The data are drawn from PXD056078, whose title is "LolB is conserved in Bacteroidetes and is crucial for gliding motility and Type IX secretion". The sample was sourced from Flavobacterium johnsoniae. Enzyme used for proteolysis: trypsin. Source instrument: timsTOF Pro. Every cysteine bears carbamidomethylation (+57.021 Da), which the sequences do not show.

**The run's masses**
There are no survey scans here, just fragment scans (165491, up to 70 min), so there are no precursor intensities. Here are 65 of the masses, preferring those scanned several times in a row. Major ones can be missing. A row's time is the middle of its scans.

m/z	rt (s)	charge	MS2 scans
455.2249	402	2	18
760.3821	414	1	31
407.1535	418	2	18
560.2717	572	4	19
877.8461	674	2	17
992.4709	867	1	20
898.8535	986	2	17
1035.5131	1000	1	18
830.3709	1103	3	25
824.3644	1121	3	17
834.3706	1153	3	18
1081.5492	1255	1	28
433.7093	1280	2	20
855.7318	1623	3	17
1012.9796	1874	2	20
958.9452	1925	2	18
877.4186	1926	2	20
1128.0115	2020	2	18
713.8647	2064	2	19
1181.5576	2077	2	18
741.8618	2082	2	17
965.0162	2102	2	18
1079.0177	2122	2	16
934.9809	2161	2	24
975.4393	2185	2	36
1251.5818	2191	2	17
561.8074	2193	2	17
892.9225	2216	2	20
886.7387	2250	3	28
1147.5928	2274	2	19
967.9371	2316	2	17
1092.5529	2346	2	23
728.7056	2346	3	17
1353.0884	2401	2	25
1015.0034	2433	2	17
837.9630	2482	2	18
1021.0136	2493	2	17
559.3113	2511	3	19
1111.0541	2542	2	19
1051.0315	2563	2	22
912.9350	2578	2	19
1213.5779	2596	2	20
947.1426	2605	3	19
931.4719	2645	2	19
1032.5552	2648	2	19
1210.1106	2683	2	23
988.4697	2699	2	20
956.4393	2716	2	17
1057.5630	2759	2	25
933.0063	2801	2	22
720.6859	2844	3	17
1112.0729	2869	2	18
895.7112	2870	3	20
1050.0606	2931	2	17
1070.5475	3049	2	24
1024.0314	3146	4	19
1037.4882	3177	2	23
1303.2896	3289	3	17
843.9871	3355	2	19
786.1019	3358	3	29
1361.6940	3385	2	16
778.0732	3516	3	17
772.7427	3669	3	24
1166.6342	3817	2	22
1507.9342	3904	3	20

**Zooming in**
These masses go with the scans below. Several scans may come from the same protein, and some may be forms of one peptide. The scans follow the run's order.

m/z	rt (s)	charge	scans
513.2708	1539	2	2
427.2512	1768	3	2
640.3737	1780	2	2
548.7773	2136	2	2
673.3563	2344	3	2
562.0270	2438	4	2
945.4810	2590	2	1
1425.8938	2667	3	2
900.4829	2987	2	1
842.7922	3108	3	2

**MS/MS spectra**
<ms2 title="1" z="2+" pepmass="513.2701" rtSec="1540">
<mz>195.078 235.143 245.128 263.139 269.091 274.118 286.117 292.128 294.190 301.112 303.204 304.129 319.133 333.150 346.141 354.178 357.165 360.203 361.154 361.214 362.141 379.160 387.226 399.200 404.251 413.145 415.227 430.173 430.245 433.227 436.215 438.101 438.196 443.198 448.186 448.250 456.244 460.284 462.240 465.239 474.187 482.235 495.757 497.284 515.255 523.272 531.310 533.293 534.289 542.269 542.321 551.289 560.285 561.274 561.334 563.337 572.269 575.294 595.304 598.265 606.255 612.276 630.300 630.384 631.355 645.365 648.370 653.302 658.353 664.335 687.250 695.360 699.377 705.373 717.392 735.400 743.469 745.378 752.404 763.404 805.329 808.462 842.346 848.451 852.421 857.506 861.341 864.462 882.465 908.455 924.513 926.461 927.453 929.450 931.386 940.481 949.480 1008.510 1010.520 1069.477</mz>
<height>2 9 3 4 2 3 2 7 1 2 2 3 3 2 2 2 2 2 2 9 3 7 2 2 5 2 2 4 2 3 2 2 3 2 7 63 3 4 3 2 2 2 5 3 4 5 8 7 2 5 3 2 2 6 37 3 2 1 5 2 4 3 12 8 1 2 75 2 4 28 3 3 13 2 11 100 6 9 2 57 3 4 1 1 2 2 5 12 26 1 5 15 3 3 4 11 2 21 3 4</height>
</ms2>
Proposed sequence: VYVMETVGK
Match confidence: high, 99%
Source protein: BatE-like protein (Fjoh_0723, A5FM15)
What each peak is: 235.143: a2, 245.128: b2-H2O, 263.139: b2, 303.204: y3, 387.226: y4-NH3, 404.251: y4, 533.293: y5, 664.335: y6, 763.404: y7, 908.455: y8-H2O, 926.461: y8
Looks chimeric with: SGFSSISVSR, charge 2, m/z 513.77; its peaks: 292.128: b3, 379.160: b4, 448.250: y4, 561.334: y5, 648.370: y6, 735.400: y7, 882.465: y8

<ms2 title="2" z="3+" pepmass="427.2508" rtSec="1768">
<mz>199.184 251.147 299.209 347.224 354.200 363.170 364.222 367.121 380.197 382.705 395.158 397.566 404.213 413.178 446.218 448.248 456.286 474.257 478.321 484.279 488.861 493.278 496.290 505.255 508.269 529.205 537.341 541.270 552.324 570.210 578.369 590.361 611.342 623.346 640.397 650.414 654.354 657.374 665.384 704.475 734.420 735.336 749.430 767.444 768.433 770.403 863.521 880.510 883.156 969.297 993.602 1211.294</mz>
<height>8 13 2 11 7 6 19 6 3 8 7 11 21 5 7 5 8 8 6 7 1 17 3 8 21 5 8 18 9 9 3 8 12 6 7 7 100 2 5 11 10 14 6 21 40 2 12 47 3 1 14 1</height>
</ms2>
Proposed sequence: AGSAIILLHEGAK
Match confidence: high, 99%
Source protein: BatE-like protein (Fjoh_0723, A5FM15)
What each peak is: 404.213: y4, 493.278: internal-LLHE, 541.270: y5, 654.354: y6, 749.430: y7-H2O, 767.444: y7, 880.510: y8, 993.602: y9

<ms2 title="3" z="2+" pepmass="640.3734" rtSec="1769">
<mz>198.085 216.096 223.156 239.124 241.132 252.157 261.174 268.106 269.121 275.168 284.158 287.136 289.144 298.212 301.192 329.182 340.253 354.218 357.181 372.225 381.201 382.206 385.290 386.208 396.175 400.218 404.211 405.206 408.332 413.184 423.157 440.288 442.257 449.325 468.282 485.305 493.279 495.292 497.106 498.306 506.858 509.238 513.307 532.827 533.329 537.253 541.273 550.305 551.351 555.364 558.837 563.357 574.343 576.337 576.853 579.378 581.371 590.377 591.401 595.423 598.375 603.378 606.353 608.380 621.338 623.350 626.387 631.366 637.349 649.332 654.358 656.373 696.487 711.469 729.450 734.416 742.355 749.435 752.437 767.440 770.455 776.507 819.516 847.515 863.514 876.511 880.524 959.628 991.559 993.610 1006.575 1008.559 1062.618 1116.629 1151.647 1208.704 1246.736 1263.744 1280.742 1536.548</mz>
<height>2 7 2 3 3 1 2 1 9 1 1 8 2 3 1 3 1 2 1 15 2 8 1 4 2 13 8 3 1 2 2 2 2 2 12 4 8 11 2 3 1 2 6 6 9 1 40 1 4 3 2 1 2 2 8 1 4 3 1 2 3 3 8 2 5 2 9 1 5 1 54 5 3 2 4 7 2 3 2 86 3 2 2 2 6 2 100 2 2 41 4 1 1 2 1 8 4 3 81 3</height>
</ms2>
Same neutral mass as scan 2, at another charge and at about the same time. Shared peaks include scan 2's y4, y5, y6, y7, y8 and y9.
Proposed sequence: AGSAIILLHEGAK
Match confidence: high, 99%
Source protein: BatE-like protein (Fjoh_0723, A5FM15)
What each peak is: 198.085: b3-H2O, 216.096: b3, 269.121: b4-H2O, 275.168: y3, 287.136: b4, 298.212: internal-AII, 329.182: internal-GSAI, 372.225: a5, 382.206: b5-H2O, 386.208: y4-H2O, 400.218: b5, 404.211: y4, 485.305: a6, 493.279: internal-LLHE, 495.292: b6-H2O, 513.307: b6, 532.827: y10^2, 541.273: y5, 576.337: y11^2, 608.380: b7-H2O, 626.387: b7, 631.366: precursor-H2O^2, 654.358: y6, 749.435: y7-H2O, 767.440: y7, 880.524: y8, 993.610: y9, 1208.704: y12

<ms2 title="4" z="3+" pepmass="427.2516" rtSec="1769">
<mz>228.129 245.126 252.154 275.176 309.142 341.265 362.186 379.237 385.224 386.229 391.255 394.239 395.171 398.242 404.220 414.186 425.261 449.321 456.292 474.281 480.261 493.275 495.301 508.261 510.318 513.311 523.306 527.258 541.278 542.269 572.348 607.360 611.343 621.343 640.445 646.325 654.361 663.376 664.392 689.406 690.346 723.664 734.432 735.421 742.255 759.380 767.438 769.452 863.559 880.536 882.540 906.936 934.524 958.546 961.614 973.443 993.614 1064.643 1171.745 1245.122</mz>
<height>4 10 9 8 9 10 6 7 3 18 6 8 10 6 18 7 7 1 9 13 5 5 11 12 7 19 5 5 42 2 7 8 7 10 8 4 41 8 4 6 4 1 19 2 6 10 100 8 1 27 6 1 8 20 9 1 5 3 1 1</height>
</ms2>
Same neutral mass as scan 3, in a different charge state and at about the same time. Recurring here: that scan's b6, y3, y4, y5, y6, y7, y8 and y9.
Proposed sequence: AGSAIILLHEGAK
Match confidence: high, 99%
Source protein: BatE-like protein (Fjoh_0723, A5FM15)
What each peak is: 275.176: y3, 395.171: internal-HEGA, 404.220: y4, 495.301: b6-H2O, 513.311: b6, 541.278: y5, 654.361: y6, 767.438: y7, 880.536: y8, 993.614: y9, 1064.643: y10

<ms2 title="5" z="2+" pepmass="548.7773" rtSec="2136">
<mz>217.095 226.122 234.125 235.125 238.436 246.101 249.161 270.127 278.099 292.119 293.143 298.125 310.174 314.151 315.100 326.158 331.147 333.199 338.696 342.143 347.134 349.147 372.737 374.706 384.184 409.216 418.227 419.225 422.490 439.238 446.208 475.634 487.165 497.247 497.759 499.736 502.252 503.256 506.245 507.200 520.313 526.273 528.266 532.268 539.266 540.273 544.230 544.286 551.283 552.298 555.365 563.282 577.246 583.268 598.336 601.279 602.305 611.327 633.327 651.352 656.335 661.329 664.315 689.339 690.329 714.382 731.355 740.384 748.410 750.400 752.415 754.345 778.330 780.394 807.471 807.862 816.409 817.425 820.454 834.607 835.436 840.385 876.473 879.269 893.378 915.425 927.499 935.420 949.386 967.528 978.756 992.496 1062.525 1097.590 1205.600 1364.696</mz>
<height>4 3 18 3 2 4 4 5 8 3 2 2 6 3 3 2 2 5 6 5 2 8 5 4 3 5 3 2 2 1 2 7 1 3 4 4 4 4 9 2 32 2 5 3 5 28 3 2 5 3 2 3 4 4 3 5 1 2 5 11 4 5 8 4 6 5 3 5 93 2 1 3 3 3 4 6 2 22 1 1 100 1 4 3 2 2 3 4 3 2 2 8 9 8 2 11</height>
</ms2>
Proposed sequence: NFSPMPLYK
Match confidence: medium, 70%
Other possibilities: NFSPMPIYK - very low, 30%
Leucine and isoleucine cannot be told apart here.
Source protein: Alpha/beta hydrolase (SAMN05444388_10664, A0A1M7C8F2)
What each peak is (first sequence): 234.125: a2, 310.174: y2, 349.147: b3, 374.706: y6^2, 409.216: y7-H2O^2, 418.227: y7^2, 439.238: internal-PMPL, 446.208: b4, 520.313: y4, 540.273: precursor-NH3^2, 577.246: b5, 651.352: y5, 748.410: y6, 817.425: y7-H2O, 835.436: y7

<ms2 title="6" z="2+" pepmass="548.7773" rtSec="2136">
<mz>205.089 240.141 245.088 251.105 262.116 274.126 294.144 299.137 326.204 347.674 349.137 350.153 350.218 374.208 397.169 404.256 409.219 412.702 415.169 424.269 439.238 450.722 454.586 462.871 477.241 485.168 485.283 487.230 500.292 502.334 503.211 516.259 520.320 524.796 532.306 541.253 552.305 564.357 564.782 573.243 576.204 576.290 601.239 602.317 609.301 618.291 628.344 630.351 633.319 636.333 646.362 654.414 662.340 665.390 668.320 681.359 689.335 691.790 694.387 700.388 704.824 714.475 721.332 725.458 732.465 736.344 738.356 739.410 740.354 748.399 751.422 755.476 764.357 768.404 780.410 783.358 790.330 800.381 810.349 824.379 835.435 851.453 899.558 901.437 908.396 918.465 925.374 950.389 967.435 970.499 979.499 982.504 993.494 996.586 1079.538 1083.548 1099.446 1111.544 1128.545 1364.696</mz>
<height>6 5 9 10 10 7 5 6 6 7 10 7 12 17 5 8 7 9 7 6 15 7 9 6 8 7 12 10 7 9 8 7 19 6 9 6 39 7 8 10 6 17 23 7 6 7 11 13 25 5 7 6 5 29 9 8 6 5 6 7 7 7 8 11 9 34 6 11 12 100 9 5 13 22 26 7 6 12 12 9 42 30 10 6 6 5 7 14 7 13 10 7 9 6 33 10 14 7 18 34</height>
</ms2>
Proposed sequence: NFSPMPLYK
Match confidence: medium, 65%
Other possibilities: NFSPMPIYK - very low, 25%
Leucine and isoleucine cannot be told apart here.
Source protein: Alpha/beta hydrolase (SAMN05444388_10664, A0A1M7C8F2)
What each peak is (first sequence): 245.088: b2-NH3, 262.116: b2, 409.219: y7-H2O^2, 520.320: y4, 748.399: y6, 835.435: y7, 982.504: y8

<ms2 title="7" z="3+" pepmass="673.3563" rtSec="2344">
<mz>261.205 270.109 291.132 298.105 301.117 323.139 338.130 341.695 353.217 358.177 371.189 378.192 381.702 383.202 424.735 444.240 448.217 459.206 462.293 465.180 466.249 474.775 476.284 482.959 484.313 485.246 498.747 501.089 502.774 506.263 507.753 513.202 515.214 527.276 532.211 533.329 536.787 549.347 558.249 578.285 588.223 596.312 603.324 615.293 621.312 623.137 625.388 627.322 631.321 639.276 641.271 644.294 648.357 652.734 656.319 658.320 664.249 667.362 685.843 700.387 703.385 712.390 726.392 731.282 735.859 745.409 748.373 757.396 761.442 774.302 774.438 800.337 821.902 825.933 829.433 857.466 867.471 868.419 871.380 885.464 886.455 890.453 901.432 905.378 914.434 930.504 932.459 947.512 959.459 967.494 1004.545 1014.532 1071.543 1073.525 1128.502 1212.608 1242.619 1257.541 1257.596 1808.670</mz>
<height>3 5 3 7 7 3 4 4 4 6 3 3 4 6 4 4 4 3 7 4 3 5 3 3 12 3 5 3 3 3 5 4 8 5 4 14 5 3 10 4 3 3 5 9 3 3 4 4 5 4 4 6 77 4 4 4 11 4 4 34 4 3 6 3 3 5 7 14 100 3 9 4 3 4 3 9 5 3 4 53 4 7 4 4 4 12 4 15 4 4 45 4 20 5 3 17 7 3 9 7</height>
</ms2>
Proposed sequence: KIELTDGQEGWIDATTIK
Match confidence: high, 99%
Source protein: BatE-like protein (Fjoh_0723, A5FM15)
What each peak is: 341.695: b6-H2O^2, 353.217: b3-H2O, 459.206: internal-ELTD, 462.293: y4, 484.313: b4, 498.747: b9-H2O^2, 502.774: y9^2, 507.753: b9^2, 533.329: y5, 631.321: y11^2, 648.357: y6, 667.362: precursor-H2O^3, 685.843: b12^2, 700.387: b6, 757.396: b7, 761.442: y7, 857.466: a8, 867.471: b8-H2O, 885.464: b8, 930.504: y8-NH3, 947.512: y8, 1004.545: y9, 1071.543: b10, 1257.596: b11

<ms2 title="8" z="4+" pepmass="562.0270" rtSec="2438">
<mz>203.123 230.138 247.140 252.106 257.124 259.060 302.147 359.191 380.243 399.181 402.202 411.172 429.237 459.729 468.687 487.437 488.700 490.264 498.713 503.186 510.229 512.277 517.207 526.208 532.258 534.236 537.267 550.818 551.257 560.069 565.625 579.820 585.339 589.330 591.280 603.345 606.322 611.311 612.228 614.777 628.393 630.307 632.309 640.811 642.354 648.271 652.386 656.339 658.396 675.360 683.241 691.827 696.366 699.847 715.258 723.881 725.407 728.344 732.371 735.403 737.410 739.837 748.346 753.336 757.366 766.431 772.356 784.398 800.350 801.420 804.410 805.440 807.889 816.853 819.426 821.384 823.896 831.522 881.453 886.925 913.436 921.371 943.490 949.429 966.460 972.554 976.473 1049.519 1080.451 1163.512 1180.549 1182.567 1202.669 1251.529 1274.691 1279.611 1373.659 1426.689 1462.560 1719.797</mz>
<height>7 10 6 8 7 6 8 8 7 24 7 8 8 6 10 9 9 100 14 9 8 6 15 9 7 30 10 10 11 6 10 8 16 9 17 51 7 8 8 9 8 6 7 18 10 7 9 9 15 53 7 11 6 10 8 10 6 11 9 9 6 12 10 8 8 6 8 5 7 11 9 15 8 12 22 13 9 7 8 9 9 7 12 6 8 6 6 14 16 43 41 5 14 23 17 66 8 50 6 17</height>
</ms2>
Proposed sequence: NHFDNDRPAIVFSELSEVR
Match confidence: high, 99%
Source protein: BatE-like protein (Fjoh_0723, A5FM15)
What each peak is: 252.106: b2, 399.181: b3, 429.237: internal-LSEV, 490.264: y4, 498.713: b8^2, 534.236: b9^2, 585.339: y5-H2O, 603.345: y5, 748.346: b13-H2O^2, 757.366: b13^2, 801.420: y7-H2O, 819.426: y7, 913.436: b16-NH3^2, 1163.512: b10-NH3, 1180.549: b10, 1279.611: b11, 1426.689: b12

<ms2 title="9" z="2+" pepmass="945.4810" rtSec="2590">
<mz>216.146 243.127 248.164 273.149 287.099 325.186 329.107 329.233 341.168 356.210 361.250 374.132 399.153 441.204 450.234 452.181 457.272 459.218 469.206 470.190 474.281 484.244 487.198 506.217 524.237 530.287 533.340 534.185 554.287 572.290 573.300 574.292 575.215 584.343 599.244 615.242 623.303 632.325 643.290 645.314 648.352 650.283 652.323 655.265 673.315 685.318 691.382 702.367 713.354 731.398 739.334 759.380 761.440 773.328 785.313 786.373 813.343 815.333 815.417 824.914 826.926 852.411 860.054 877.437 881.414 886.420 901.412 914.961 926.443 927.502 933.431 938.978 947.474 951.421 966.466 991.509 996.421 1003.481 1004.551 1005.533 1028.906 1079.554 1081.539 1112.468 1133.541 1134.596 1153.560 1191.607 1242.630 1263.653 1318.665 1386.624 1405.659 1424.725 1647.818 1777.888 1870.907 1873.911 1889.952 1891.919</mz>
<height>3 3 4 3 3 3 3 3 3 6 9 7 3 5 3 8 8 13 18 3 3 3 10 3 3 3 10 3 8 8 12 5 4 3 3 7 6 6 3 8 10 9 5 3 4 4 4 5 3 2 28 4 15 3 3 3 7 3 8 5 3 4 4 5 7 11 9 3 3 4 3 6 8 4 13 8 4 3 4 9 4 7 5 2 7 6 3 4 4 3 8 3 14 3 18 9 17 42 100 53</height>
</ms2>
Relative to scan 7, the neutral mass is about 128.10 Da lighter. The peaks in common include that scan's y6, y7 and y9. Shifted by that mass: that scan's b6 to 572.290 (b5 here).
Proposed sequence: IELTDGQEGWIDATTIK
Match confidence: fairly high, 90%
Source protein: BatE-like protein (Fjoh_0723, A5FM15)
What each peak is: 361.250: y3, 457.272: b4, 554.287: b5-H2O, 572.290: b5, 648.352: y6, 761.440: y7, 815.417: y15-H2O^2, 886.420: b8, 1004.551: y9, 1112.468: b10-NH3, 1318.665: y12, 1647.818: y15, 1889.952: precursor
Looks chimeric with: NGDSIYYINLSQDDFK, charge 2, m/z 946.45; its peaks: 287.099: b3, 374.132: b4, 524.237: y4, 650.283: b6, 813.343: b7, 852.411: y7, 1153.560: b10, 1405.659: y11

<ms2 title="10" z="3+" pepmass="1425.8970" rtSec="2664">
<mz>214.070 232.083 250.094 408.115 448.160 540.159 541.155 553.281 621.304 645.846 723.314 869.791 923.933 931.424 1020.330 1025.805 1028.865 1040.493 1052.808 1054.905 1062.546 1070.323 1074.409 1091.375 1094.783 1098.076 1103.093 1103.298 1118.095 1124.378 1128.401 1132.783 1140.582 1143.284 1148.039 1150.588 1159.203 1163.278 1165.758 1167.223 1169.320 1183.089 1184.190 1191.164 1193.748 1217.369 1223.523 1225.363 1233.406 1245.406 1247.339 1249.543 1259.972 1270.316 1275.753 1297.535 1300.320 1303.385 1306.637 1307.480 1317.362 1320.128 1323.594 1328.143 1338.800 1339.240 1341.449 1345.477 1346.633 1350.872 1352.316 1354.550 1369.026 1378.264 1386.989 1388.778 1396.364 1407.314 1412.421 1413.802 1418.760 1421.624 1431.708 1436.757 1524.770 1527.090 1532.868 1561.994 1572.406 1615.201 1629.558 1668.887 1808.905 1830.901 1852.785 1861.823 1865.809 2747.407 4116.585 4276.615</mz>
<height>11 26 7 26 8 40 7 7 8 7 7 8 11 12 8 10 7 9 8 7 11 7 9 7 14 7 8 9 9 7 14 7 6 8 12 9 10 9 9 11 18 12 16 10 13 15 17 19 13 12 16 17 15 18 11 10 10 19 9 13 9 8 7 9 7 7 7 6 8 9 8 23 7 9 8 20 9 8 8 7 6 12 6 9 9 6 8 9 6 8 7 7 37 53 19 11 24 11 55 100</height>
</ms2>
Proposed sequence: unknown

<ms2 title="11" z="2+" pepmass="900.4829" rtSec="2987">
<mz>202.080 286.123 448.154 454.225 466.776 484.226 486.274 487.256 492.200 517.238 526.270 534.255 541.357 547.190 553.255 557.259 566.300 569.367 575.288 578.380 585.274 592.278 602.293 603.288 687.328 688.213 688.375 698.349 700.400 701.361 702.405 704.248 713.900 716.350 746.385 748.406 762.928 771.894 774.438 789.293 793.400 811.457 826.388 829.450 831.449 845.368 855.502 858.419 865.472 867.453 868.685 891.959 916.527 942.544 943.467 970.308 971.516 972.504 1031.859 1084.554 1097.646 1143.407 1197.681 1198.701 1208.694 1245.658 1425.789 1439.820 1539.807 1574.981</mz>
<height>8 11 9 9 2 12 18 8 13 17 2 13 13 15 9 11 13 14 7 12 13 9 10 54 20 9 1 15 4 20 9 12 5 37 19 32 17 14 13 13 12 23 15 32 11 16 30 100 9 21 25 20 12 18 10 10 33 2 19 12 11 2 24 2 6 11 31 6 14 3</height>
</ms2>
Proposed sequence: METQLLILPGLGNSGEK
Match confidence: fairly high, 90%
Source protein: Alpha/beta hydrolase (SAMN05444388_10664, A0A1M7C8F2)
What each peak is: 534.255: y5, 575.288: a5, 585.274: b5-H2O, 603.288: b5, 687.328: y7-NH3, 698.349: b6-H2O, 829.450: b7, 858.419: y9, 891.959: precursor-NH3^2, 942.544: b8, 971.516: y10, 1197.681: y12

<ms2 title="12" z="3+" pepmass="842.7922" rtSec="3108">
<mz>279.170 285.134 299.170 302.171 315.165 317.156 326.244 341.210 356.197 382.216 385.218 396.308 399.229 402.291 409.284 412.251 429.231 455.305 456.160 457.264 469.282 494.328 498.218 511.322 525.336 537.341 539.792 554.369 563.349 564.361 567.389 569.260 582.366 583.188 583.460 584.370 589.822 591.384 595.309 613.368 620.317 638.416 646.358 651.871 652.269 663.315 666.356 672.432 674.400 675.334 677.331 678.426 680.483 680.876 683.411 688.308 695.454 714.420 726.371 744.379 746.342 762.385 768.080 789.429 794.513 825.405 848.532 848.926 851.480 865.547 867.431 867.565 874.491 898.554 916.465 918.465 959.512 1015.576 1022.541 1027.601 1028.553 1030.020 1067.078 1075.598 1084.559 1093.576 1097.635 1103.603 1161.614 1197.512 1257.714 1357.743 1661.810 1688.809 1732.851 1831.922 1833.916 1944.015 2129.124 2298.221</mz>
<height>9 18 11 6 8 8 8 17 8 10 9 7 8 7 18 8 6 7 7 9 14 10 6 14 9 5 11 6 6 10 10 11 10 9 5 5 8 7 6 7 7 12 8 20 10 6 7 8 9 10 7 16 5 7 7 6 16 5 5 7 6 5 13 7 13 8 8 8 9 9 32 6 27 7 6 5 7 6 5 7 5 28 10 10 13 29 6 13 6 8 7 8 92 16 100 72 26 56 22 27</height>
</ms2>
Proposed sequence: NIIGALLVAPADVDSPEHTPDIIR
Match confidence: fairly high, 90%
Source protein: Alpha/beta hydrolase (SAMN05444388_10664, A0A1M7C8F2)
What each peak is: 326.244: internal-LLV, 469.282: b5, 498.218: internal-PADVD, 554.369: a6, 564.361: b6-H2O, 582.366: b6, 613.368: y5, 678.426: b7-NH3, 695.454: b7, 714.420: y6, 794.513: b8, 848.532: b9-NH3, 851.480: y7, 865.547: b9, 916.465: y17^2, 1084.559: y21-H2O^2, 1093.576: y21^2, 1661.810: y15, 1732.851: y16, 1831.922: y17, 2129.124: y20

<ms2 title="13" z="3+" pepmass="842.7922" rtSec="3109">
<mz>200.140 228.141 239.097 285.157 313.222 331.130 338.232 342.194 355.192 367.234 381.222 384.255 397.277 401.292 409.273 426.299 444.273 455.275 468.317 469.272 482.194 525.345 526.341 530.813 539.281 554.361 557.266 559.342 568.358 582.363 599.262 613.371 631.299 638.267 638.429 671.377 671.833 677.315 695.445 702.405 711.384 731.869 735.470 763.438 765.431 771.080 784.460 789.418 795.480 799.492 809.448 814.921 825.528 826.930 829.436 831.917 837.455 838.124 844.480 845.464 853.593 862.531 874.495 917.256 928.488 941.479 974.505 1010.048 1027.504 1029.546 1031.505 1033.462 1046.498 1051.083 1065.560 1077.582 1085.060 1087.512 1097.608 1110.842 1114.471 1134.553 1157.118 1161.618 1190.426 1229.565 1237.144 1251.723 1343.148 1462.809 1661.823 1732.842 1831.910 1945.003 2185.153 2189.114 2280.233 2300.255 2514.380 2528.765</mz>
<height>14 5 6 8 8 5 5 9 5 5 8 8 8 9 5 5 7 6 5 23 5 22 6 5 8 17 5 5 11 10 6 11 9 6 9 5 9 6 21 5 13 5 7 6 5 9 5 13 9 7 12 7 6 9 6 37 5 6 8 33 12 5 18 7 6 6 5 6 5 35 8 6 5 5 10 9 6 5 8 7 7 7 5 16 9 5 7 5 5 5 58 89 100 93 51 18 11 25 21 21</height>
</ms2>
Same precursor as scan 12 and at about the same time. The peaks in common include that scan's b5, b6, b7, y5, y15, y16 and y17.
Proposed sequence: NIIGALLVAPADVDSPEHTPDIIR
Match confidence: fairly high, 90%
Source protein: Alpha/beta hydrolase (SAMN05444388_10664, A0A1M7C8F2)
What each peak is: 200.140: a2, 313.222: a3, 384.255: y3-NH3, 401.292: y3, 469.272: b5, 539.281: y9^2, 582.363: b6, 613.371: y5, 695.445: b7, 1029.546: y19^2, 1077.582: y9, 1085.060: y21-NH3^2, 1661.823: y15, 1732.842: y16, 1831.910: y17, 1945.003: y18

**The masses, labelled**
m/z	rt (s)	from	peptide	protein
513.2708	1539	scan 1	VYVMETVGK	BatE-like protein (A5FM15)
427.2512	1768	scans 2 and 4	AGSAIILLHEGAK	BatE-like protein (A5FM15)
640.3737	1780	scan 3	AGSAIILLHEGAK	BatE-like protein (A5FM15)
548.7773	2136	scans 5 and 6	NFSPMPLYK (I or L uncertain)	Alpha/beta hydrolase (A0A1M7C8F2)
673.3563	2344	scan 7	KIELTDGQEGWIDATTIK	BatE-like protein (A5FM15)
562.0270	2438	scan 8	NHFDNDRPAIVFSELSEVR	BatE-like protein (A5FM15)
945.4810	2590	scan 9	IELTDGQEGWIDATTIK	BatE-like protein (A5FM15)
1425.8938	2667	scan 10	unlabelled	-
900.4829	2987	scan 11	METQLLILPGLGNSGEK	Alpha/beta hydrolase (A0A1M7C8F2)
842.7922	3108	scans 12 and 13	NIIGALLVAPADVDSPEHTPDIIR	Alpha/beta hydrolase (A0A1M7C8F2)

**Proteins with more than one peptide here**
- Scans 1, 2, 3, 4, 7, 8 and 9: 5 peptides of BatE-like protein (Fjoh_0723, A5FM15). These scans cover residues 180-198, 204-225 and 228-245 of its 248 residues.
- Scans 5, 6, 11, 12 and 13: 3 peptides of Alpha/beta hydrolase (SAMN05444388_10664, A0A1M7C8F2). These scans cover residues 1-17 and 84-116 of its 181 residues.